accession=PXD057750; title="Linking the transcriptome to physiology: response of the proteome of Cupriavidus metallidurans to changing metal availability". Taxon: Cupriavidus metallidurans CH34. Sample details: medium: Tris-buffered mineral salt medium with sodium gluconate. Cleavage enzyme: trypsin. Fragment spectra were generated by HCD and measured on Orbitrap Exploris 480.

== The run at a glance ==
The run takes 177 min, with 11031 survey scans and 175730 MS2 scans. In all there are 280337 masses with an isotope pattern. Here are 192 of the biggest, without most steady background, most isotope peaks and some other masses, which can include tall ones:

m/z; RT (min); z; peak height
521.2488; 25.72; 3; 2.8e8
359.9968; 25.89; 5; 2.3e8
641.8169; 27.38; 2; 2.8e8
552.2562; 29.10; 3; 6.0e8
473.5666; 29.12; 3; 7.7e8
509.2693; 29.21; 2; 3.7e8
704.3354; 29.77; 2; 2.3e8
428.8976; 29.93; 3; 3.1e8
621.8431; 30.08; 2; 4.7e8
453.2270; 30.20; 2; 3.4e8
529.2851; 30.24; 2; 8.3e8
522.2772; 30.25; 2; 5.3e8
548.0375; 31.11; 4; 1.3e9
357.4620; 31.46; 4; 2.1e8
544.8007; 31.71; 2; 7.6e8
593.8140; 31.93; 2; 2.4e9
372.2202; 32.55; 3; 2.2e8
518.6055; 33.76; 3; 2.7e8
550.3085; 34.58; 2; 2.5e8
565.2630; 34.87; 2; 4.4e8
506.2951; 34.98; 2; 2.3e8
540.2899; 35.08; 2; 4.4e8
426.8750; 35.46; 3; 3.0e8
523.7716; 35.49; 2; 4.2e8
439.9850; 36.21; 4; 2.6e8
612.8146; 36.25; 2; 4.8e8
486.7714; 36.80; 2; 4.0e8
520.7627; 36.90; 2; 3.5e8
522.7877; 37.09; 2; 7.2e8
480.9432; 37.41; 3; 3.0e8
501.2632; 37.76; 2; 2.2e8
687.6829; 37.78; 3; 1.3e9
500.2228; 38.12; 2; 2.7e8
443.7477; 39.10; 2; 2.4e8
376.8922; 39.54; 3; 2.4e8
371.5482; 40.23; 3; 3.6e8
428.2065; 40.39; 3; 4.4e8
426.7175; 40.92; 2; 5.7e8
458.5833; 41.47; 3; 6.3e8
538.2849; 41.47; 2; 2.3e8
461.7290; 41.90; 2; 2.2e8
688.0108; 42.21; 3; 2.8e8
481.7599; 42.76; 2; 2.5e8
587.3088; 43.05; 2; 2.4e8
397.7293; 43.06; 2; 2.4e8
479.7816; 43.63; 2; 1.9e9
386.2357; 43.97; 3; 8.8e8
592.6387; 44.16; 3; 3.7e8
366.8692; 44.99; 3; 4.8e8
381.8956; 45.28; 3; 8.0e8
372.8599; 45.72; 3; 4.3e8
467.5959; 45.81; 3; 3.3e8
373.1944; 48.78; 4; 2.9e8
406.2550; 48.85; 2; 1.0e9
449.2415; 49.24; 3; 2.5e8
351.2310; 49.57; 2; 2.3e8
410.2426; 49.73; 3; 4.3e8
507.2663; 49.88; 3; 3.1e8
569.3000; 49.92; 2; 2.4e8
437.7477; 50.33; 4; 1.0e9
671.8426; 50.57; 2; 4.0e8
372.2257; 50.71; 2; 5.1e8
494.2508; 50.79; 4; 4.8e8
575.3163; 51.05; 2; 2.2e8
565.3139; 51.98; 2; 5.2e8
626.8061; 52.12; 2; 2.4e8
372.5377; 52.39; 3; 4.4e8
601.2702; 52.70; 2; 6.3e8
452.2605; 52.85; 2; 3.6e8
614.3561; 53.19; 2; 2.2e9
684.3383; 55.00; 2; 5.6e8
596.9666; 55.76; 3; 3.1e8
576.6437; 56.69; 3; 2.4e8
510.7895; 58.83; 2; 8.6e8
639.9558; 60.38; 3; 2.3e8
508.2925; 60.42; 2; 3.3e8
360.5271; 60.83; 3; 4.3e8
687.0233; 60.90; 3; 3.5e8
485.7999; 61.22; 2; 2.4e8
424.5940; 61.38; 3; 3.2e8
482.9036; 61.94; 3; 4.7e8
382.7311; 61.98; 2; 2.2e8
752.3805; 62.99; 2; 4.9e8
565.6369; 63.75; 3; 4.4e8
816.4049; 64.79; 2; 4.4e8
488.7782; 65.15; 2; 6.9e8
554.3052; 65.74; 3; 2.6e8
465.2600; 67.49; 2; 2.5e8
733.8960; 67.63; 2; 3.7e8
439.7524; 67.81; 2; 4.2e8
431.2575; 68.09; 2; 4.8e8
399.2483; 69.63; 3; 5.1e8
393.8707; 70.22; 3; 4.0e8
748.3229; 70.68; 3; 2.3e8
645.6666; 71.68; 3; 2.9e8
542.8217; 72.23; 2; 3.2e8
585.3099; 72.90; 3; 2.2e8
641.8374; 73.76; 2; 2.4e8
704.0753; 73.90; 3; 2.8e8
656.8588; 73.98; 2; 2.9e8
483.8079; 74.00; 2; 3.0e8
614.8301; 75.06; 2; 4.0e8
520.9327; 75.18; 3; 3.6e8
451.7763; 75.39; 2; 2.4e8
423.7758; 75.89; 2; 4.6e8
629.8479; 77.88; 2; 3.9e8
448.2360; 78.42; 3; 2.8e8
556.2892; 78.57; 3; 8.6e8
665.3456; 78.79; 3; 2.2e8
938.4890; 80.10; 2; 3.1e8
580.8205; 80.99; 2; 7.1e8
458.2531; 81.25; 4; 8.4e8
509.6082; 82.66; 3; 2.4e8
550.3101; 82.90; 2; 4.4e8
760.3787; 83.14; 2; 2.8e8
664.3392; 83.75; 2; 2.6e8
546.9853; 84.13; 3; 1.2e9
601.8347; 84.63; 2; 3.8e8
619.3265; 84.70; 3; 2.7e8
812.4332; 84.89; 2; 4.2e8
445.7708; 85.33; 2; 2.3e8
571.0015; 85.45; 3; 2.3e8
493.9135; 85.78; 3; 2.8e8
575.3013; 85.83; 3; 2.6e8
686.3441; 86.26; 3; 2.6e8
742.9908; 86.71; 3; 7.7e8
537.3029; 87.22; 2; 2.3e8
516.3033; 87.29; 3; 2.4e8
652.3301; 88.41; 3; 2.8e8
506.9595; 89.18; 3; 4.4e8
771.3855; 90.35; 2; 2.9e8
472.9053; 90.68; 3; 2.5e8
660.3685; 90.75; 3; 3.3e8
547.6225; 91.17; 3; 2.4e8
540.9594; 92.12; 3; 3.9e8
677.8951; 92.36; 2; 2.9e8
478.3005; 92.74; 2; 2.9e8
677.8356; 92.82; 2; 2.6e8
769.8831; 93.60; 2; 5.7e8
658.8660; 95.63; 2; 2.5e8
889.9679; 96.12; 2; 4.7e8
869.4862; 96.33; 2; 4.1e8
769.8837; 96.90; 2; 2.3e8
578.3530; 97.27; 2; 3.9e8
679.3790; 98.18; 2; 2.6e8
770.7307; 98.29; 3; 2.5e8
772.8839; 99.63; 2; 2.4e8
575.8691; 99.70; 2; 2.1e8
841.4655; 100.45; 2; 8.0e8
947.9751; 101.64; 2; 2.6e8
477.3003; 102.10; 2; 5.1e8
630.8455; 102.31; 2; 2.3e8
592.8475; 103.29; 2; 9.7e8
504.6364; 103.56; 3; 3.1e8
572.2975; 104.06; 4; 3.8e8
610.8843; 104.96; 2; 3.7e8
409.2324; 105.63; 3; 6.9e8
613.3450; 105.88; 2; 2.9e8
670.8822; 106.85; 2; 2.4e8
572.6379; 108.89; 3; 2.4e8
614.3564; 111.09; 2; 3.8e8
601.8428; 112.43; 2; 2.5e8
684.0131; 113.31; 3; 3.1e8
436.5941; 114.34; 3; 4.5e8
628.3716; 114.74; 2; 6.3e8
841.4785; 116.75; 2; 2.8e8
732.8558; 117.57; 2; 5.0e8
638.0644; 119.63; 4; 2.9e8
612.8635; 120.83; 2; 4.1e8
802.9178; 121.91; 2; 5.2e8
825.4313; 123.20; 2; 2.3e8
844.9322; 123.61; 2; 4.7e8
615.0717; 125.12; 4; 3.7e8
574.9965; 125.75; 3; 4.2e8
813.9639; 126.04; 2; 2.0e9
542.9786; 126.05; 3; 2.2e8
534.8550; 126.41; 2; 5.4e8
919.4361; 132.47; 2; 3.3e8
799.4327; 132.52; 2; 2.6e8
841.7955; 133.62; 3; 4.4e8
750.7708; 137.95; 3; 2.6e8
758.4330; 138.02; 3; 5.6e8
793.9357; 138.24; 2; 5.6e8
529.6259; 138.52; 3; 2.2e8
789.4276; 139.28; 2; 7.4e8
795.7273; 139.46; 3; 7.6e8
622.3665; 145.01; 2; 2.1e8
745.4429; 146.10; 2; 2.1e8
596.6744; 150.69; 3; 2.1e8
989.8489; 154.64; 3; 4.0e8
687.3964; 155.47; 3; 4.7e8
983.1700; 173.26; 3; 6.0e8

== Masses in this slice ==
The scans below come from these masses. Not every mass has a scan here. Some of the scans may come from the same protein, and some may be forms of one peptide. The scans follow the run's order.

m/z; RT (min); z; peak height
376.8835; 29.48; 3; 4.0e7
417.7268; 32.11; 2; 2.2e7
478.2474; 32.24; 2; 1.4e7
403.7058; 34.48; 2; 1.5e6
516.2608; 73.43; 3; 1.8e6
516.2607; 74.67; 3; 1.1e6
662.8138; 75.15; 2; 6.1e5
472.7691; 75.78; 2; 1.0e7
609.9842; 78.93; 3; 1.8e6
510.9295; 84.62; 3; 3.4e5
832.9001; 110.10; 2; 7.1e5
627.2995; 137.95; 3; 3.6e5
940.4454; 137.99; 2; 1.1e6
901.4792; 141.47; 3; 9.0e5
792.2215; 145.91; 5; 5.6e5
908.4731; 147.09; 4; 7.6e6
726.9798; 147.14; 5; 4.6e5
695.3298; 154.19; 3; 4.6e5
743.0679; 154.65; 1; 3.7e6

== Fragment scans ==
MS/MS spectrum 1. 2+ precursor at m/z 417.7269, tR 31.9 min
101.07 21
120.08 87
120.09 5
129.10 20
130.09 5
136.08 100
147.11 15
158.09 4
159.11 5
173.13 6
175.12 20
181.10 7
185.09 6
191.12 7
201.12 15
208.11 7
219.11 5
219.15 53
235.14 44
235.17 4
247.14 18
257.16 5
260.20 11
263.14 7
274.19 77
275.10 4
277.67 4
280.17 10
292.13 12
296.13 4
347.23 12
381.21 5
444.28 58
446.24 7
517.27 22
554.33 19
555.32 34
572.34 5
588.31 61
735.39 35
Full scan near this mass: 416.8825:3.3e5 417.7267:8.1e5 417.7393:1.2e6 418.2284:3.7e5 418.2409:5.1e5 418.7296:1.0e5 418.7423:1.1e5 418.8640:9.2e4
Marked peaks:
m/z 120.08: F immonium
m/z 158.09: y1-NH3
m/z 175.12: y1
m/z 191.12: internal FA-CO
m/z 219.11: internal FA
m/z 219.15: a2
m/z 247.14: b2
m/z 257.16: y2-NH3
m/z 274.19: y2
m/z 446.24: b5
m/z 517.27: y5
m/z 588.31: y6
Assignment: VFAAGDVR (confidence 99%)

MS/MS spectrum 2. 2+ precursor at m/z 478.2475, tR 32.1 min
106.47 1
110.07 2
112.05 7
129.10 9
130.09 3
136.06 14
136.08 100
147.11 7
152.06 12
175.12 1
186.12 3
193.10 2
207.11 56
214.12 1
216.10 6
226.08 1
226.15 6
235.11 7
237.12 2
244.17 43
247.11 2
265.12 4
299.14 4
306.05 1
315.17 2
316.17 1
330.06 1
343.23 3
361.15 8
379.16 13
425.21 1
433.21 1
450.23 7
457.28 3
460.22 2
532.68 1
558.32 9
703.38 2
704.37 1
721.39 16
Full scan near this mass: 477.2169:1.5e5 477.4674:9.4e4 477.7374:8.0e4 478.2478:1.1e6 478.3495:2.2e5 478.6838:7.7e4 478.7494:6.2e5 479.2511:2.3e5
Marked peaks:
m/z 129.10: y1-H2O
m/z 130.09: y1-NH3
m/z 136.08: Y immonium
m/z 147.11: y1
m/z 186.12: internal NV-CO
m/z 207.11: a2
m/z 214.12: internal NV
m/z 216.10: internal TN
m/z 226.15: y2-H2O
m/z 235.11: b2
m/z 237.12: internal YT-CO
m/z 244.17: y2
m/z 247.11: internal YT-H2O
m/z 265.12: internal YT
m/z 315.17: internal TNV
m/z 343.23: y3
m/z 361.15: internal YTN-H2O
m/z 379.16: internal YTN
m/z 457.28: y4
m/z 558.32: y5
m/z 703.38: y6-H2O
m/z 704.37: y6-NH3
m/z 721.39: y6
Assignment: AYYTNVPK (confidence 99%)

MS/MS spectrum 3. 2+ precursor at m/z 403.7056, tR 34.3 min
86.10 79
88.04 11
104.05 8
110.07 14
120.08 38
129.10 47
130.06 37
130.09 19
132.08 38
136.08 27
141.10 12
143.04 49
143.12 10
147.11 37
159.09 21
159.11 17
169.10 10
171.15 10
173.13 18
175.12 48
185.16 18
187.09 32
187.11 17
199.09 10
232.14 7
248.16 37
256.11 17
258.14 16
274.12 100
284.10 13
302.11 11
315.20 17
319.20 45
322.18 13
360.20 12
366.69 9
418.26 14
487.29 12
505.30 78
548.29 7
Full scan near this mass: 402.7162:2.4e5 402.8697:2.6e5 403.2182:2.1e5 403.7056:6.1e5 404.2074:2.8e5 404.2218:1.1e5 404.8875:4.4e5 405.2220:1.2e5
Marked peaks:
m/z 88.04: a1
m/z 129.10: y1-H2O
m/z 130.09: y1-NH3
m/z 147.11: y1
m/z 159.09: W immonium
m/z 248.16: y2
m/z 258.14: internal SVA
m/z 274.12: a2
m/z 284.10: b2-H2O
m/z 302.11: b2
m/z 319.20: y3
m/z 418.26: y4
m/z 487.29: y5-H2O
m/z 505.30: y5
Assignment: DWSVATK (confidence 99%)

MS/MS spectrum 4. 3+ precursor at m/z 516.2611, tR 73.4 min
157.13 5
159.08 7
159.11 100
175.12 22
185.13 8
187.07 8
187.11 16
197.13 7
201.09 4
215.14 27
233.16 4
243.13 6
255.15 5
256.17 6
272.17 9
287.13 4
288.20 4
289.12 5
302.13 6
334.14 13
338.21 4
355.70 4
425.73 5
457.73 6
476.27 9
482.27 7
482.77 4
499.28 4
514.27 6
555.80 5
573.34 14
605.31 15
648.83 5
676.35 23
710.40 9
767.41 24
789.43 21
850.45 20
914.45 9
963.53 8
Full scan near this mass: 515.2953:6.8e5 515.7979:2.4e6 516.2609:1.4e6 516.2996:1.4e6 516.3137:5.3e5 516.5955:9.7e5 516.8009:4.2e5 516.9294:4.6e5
Marked peaks:
m/z 159.08: internal DA-CO
m/z 159.11: a2
m/z 175.12: y1
m/z 187.07: internal DA
m/z 187.11: b2
m/z 197.13: internal TL-H2O
m/z 215.14: internal TL
m/z 255.15: y2-NH3
m/z 272.17: y2
m/z 302.13: b3
m/z 334.14: internal DAF
m/z 355.70: y6²⁺
m/z 425.73: y8-CH4SO²⁺
m/z 457.73: y8²⁺
m/z 482.27: y9-CH4SO²⁺
m/z 514.27: y9²⁺
m/z 573.34: y5
m/z 710.40: y6
m/z 767.41: y7
m/z 850.45: y8-CH4SO
m/z 914.45: y8
m/z 963.53: y9-CH4SO
Assignment: SVDAFLM[+15.9949]GHSTLPR (confidence 99%)
Likely also present: EILAEMVAR (2+), giving b2 243.13, y4 476.27, y5 605.31, y6 676.35, y7 789.43

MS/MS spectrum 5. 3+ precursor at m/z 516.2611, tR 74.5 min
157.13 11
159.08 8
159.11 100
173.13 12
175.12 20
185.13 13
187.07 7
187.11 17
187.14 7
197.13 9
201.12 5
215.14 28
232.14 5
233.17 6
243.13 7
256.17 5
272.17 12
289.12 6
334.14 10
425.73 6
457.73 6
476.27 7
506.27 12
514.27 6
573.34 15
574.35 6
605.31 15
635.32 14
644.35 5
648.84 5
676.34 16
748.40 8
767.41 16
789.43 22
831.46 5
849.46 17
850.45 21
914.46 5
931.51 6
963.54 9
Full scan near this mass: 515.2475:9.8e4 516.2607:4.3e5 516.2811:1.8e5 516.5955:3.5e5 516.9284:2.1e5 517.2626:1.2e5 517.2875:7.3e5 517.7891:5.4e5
The same precursor as scan 4. The peaks in common include scan 4's b2, y1, y2, y5, y7, y8, y8²⁺ and y9²⁺.
Marked peaks:
m/z 159.11: a2
m/z 175.12: y1
m/z 187.11: b2
m/z 272.17: y2
m/z 334.14: internal DAF
m/z 425.73: y8-CH4SO²⁺
m/z 457.73: y8²⁺
m/z 514.27: y9²⁺
m/z 573.34: y5
m/z 767.41: y7
m/z 850.45: y8-CH4SO
m/z 914.46: y8
m/z 963.54: y9-CH4SO
Assignment: SVDAFLM[+15.9949]GHSTLPR (confidence 99%)

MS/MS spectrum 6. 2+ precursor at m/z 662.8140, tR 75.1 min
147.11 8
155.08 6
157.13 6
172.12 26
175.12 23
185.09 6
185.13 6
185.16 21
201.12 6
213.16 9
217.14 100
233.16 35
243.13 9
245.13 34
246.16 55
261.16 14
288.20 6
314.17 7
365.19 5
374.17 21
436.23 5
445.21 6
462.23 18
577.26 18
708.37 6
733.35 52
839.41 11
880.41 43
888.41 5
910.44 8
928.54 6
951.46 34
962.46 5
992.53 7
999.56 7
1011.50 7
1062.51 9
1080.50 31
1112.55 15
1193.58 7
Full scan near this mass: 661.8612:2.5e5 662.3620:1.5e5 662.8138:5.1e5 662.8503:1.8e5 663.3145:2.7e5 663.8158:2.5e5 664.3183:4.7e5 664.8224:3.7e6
Marked peaks:
m/z 175.12: y1
m/z 217.14: a2
m/z 243.13: internal LE
m/z 245.13: b2
m/z 246.16: y2
m/z 314.17: internal LEA
m/z 374.17: b3
m/z 445.21: b4
m/z 462.23: y4
m/z 577.26: y5
m/z 733.35: y7
m/z 880.41: y8
m/z 951.46: y9
m/z 1080.50: y10
m/z 1193.58: y11
Assignment: MLEAFGVDTDAR (confidence 99%)

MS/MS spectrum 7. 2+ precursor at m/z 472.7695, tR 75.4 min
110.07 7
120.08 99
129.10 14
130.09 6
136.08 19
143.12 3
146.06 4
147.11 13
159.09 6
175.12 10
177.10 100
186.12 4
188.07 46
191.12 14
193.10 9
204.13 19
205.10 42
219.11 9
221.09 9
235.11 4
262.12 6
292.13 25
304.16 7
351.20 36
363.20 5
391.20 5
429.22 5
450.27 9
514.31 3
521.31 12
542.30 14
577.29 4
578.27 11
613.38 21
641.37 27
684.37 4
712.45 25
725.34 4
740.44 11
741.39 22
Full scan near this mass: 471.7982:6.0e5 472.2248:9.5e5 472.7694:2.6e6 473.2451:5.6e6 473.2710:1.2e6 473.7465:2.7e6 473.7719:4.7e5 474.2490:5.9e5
Marked peaks:
m/z 159.09: W immonium
m/z 205.10: y1
m/z 304.16: y2
m/z 429.22: b4
m/z 514.31: a5
m/z 542.30: b5
m/z 613.38: a6
m/z 641.37: b6
m/z 712.45: a7
m/z 740.44: b7
Assignment: RGQSLVVW (confidence 98%)

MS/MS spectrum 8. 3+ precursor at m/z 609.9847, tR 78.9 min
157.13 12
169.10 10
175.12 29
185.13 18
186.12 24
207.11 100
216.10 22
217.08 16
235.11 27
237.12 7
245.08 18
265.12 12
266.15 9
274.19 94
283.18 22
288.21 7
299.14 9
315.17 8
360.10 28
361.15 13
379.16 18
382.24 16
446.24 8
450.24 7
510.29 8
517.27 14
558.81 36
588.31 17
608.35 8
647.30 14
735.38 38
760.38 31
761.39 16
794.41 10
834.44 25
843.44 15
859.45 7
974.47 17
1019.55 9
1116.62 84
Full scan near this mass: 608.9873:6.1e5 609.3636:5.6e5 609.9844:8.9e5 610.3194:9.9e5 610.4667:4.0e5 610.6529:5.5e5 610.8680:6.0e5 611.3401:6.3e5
Relative to scan 2, this peptide measures about 872.45 Da heavier. Recurring here: that scan's b2. Shifted by that mass: scan 2's y1 to 1019.55 (y9 here), y2 to 1116.62 (y10 here).
Marked peaks:
m/z 175.12: y1
m/z 207.11: a2
m/z 216.10: internal TN
m/z 235.11: b2
m/z 237.12: internal YT-CO
m/z 265.12: internal YT
m/z 274.19: y2
m/z 283.18: internal PK[+57.0215]
m/z 315.17: internal TNV
m/z 361.15: internal YTN-H2O
m/z 379.16: internal YTN
m/z 382.24: internal VPK[+57.0215]
m/z 446.24: y4
m/z 510.29: y9²⁺
m/z 517.27: y5
m/z 558.81: y10²⁺
m/z 588.31: y6
m/z 608.35: y11²⁺
m/z 735.38: y7
m/z 834.44: y8
m/z 1019.55: y9
m/z 1116.62: y10
Assignment: AYYTNVPK[+57.0215]VFAAGDVR (confidence 90%)

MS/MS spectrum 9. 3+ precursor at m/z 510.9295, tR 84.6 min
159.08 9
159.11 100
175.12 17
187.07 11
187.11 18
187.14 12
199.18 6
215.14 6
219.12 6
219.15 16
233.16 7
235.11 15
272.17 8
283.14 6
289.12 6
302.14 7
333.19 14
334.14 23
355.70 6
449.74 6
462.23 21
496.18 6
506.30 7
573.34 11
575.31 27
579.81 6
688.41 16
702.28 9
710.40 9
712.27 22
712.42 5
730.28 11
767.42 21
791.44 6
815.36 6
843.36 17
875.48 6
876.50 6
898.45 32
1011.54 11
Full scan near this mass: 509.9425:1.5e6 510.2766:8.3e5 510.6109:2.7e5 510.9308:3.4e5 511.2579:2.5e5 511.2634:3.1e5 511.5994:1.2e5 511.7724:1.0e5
Compared with scan 4, this peptide measures about 15.99 Da lighter. The peaks in common include that scan's b2, b3, y1, y2, y5, y6, y6²⁺ and y7. Moved by the same mass, divided by the ion's charge: scan 4's y8 to 898.45, y8²⁺ to 449.74.
Marked peaks:
m/z 159.08: internal DA-CO
m/z 159.11: a2
m/z 175.12: y1
m/z 187.07: internal DA
m/z 187.11: b2
m/z 187.14: internal TL-CO
m/z 215.14: internal TL
m/z 272.17: y2
m/z 302.14: b3
m/z 334.14: internal DAF
m/z 355.70: y6²⁺
m/z 449.74: y8²⁺
m/z 573.34: y5
m/z 579.81: y10²⁺
m/z 710.40: y6
m/z 767.42: y7
m/z 898.45: y8
m/z 1011.54: y9
Assignment: SVDAFLMGHSTLPR (confidence 99%)

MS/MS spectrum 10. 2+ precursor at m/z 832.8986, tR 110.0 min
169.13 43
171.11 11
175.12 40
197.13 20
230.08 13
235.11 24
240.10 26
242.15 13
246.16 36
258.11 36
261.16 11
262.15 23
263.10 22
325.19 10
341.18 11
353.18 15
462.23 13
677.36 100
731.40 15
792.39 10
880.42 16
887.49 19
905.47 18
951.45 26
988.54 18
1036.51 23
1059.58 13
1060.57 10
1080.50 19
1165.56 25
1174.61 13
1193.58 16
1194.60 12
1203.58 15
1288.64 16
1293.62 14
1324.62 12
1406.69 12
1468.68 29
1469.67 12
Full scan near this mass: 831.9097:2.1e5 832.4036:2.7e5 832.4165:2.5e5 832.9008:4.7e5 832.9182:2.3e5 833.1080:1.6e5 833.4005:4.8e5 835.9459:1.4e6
Relative to scan 6, this peptide measures about 340.17 Da heavier. The peaks in common include scan 6's y1, y2, y4, y8, y9, y10 and y11.
Marked peaks:
m/z 169.13: a2
m/z 175.12: y1
m/z 197.13: b2
m/z 246.16: y2
m/z 341.18: b4
m/z 462.23: y4
m/z 880.42: y8
m/z 951.45: y9
m/z 1080.50: y10
m/z 1193.58: y11
m/z 1203.58: b12
m/z 1324.62: y12
m/z 1468.68: y14
Assignment: PVGSMLEAFGVDTDAR (confidence 99%)

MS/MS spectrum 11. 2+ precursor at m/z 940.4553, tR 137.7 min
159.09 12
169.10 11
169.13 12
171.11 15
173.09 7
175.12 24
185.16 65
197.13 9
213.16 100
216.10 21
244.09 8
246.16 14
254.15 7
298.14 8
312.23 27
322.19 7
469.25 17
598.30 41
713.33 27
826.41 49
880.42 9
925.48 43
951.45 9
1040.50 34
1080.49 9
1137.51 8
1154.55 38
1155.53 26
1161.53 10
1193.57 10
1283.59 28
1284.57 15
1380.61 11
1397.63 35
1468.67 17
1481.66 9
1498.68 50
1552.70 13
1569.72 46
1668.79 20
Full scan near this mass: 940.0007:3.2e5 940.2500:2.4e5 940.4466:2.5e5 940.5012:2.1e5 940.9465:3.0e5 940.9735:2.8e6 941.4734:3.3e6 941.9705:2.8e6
Against scan 10, this peptide measures about 215.11 Da heavier. Recurring here: scan 10's y1, y2, y8, y9, y10, y11 and y14.
Marked peaks:
m/z 175.12: y1
m/z 216.10: b2
m/z 246.16: y2
m/z 880.42: y8
m/z 951.45: y9
m/z 1080.49: y10
m/z 1193.57: y11
m/z 1468.67: y14
Assignment: TNPVGSMLEAFGVDTDAR (confidence 90%)

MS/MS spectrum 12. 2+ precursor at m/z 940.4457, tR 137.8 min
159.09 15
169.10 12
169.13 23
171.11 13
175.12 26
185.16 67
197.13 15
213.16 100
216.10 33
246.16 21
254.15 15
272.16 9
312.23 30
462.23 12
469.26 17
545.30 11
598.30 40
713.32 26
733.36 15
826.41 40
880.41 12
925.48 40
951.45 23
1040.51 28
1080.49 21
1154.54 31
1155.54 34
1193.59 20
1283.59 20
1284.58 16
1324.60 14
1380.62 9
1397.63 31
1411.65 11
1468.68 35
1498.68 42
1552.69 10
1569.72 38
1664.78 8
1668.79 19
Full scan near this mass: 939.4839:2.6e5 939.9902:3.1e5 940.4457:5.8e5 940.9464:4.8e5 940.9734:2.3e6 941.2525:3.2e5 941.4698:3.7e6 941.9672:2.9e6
The same precursor as scan 11 and at about the same time. Shared peaks include scan 11's b2, y1, y2, y8, y9, y10, y11 and y14.
Marked peaks:
m/z 175.12: y1
m/z 216.10: b2
m/z 246.16: y2
m/z 254.15: internal PVG
m/z 462.23: y4
m/z 733.36: y7
m/z 880.41: y8
m/z 951.45: y9
m/z 1080.49: y10
m/z 1193.59: y11
m/z 1324.60: y12
m/z 1411.65: y13
m/z 1468.68: y14
m/z 1664.78: y16
Assignment: TNPVGSMLEAFGVDTDAR (confidence 99%)

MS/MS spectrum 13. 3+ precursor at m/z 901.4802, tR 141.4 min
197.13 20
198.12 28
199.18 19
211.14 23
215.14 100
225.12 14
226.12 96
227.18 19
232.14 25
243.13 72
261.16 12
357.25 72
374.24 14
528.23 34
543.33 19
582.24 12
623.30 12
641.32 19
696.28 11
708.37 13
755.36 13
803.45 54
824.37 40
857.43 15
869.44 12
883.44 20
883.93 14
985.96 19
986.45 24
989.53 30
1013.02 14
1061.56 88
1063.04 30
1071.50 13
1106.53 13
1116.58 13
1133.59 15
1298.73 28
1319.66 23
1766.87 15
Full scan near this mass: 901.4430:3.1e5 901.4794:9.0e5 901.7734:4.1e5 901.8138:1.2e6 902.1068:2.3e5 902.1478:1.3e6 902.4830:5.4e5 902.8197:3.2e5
Marked peaks:
m/z 198.12: internal PQ-CO
m/z 199.18: internal LL-CO
m/z 211.14: internal LP
m/z 215.14: a2
m/z 225.12: b2-H2O
m/z 226.12: internal PQ
m/z 227.18: internal LL
m/z 243.13: b2
m/z 357.25: y3
m/z 543.33: y4
m/z 582.24: internal PPEEE
m/z 696.28: internal PPEEEN
m/z 803.45: y6
m/z 989.53: y7
m/z 1013.02: y16²⁺
m/z 1061.56: y17²⁺
m/z 1116.58: y18-H2O²⁺
m/z 1298.73: y10
Assignment: ELLPQPPEEENKPLVWPYWPIK (confidence 90%)

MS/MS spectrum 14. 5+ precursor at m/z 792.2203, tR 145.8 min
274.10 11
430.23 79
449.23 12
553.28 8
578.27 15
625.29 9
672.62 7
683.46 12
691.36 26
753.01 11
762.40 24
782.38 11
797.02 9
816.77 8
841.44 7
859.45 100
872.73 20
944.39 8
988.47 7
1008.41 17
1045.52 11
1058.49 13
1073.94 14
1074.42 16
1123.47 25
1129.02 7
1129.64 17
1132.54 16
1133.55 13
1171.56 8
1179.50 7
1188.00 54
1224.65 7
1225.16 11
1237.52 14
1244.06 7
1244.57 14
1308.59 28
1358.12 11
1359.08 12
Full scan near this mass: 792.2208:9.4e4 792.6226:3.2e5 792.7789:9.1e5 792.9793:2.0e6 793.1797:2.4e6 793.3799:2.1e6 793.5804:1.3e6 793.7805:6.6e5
Marked peaks:
m/z 553.28: b6
m/z 683.46: y5
m/z 691.36: b13²⁺
m/z 782.38: b8
m/z 816.77: y19³⁺
m/z 859.45: y20³⁺
m/z 1058.49: b10
m/z 1129.64: y8
m/z 1171.56: b11
m/z 1224.65: y19²⁺
m/z 1225.16: y19²⁺ M+1
Assignment: HGATSVTQFELLPQPPEEENKPLVWPYWPIK[+57.0215]LR (confidence 35%)

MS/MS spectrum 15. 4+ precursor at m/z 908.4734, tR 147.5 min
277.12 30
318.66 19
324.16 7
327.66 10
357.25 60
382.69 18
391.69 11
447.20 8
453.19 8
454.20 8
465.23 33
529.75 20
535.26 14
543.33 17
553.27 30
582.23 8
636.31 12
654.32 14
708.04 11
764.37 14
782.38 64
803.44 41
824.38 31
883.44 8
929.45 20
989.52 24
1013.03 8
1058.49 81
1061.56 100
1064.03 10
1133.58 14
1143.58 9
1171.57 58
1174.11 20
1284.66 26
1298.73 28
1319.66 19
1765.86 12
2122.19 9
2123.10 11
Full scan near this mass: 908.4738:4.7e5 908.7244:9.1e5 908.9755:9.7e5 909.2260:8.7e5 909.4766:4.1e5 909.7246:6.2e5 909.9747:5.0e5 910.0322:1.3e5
Compared with scan 13, the neutral mass is about 928.45 Da heavier. Recurring here: that scan's y3, y4, y6, y7, y10, y16²⁺ and y17²⁺. Shifted by that mass: scan 13's b2 to 1171.57 (b11 here).
Marked peaks:
m/z 277.12: internal FE
m/z 318.66: b7-H2O²⁺
m/z 324.16: internal PPE
m/z 327.66: b7²⁺
m/z 357.25: y3
m/z 382.69: b8-H2O²⁺
m/z 391.69: b8²⁺
m/z 447.20: internal WPY
m/z 453.19: internal PPEE
m/z 454.20: b5
m/z 465.23: b9²⁺
m/z 529.75: b10²⁺
m/z 535.26: b6-H2O
m/z 543.33: y4
m/z 553.27: b6
m/z 636.31: b7-H2O
m/z 654.32: b7
m/z 708.04: y17³⁺
m/z 764.37: b8-H2O
m/z 782.38: b8
m/z 803.44: y6
m/z 929.45: b9
m/z 989.52: y7
m/z 1013.03: y16²⁺
m/z 1058.49: b10
m/z 1061.56: y17²⁺
m/z 1143.58: a11
m/z 1171.57: b11
m/z 1174.11: y19²⁺
m/z 1284.66: b12
m/z 1298.73: y10
Assignment: HGATSVTQFELLPQPPEEENKPLVWPYWPIK (confidence 99%)

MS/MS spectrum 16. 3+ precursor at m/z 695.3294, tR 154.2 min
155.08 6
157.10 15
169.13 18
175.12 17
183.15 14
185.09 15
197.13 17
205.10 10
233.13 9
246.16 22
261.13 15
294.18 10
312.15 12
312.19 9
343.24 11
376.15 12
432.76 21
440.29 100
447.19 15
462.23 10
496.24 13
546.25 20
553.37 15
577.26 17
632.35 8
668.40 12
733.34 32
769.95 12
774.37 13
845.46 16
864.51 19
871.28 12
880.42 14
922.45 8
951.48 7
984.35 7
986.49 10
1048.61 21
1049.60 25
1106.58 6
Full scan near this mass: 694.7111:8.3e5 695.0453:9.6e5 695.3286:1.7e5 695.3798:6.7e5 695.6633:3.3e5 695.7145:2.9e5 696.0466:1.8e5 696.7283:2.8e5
Relative to scan 11, the neutral mass is about 204.07 Da heavier. Shared peaks include scan 11's y1, y2 and y8.
Marked peaks:
m/z 175.12: y1
m/z 205.10: b2
m/z 246.16: y2
m/z 462.23: y4
m/z 577.26: y5
m/z 733.34: y7
m/z 880.42: y8
m/z 986.49: b10-H2O
Assignment: GFTNPVGSMLEAFGVDTDAR (confidence 90%)

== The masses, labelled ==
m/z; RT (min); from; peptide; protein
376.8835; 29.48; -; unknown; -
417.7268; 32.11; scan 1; VFAAGDVR; gltD
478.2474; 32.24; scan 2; AYYTNVPK; gltD
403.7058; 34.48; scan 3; DWSVATK; gltD
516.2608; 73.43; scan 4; SVDAFLM[+15.9949]GHSTLPR; gltD
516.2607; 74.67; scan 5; SVDAFLM[+15.9949]GHSTLPR; gltD
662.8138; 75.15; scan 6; MLEAFGVDTDAR; gltD
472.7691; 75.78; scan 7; RGQSLVVW; gltD
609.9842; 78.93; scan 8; AYYTNVPK[+57.0215]VFAAGDVR; gltD
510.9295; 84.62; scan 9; SVDAFLMGHSTLPR; gltD
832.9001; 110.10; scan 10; PVGSMLEAFGVDTDAR; gltD
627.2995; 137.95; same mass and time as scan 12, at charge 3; TNPVGSMLEAFGVDTDAR; gltD
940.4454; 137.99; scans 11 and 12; TNPVGSMLEAFGVDTDAR; gltD
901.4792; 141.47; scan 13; ELLPQPPEEENKPLVWPYWPIK; gltD
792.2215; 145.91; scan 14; HGATSVTQFELLPQPPEEENKPLVWPYWPIK[+57.0215]LR (only a guess); gltD, if the peptide is right
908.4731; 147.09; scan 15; HGATSVTQFELLPQPPEEENKPLVWPYWPIK; gltD
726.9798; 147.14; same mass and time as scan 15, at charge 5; HGATSVTQFELLPQPPEEENKPLVWPYWPIK; gltD
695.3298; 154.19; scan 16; GFTNPVGSMLEAFGVDTDAR; gltD
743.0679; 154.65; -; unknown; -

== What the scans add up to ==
- Scans 1, 2, 3, 4, 5, 6, 7, 8, 9, 10, 11, 12, 13, 15 and 16: 12 peptides of Glutamate synthase, 4Fe-4S protein, small subunit (gltD, Q1LI92). These scans cover residues 315-345, 359-365, 409-428, 440-463 and 474-487 of its 487 residues. Scan 14 may belong here too.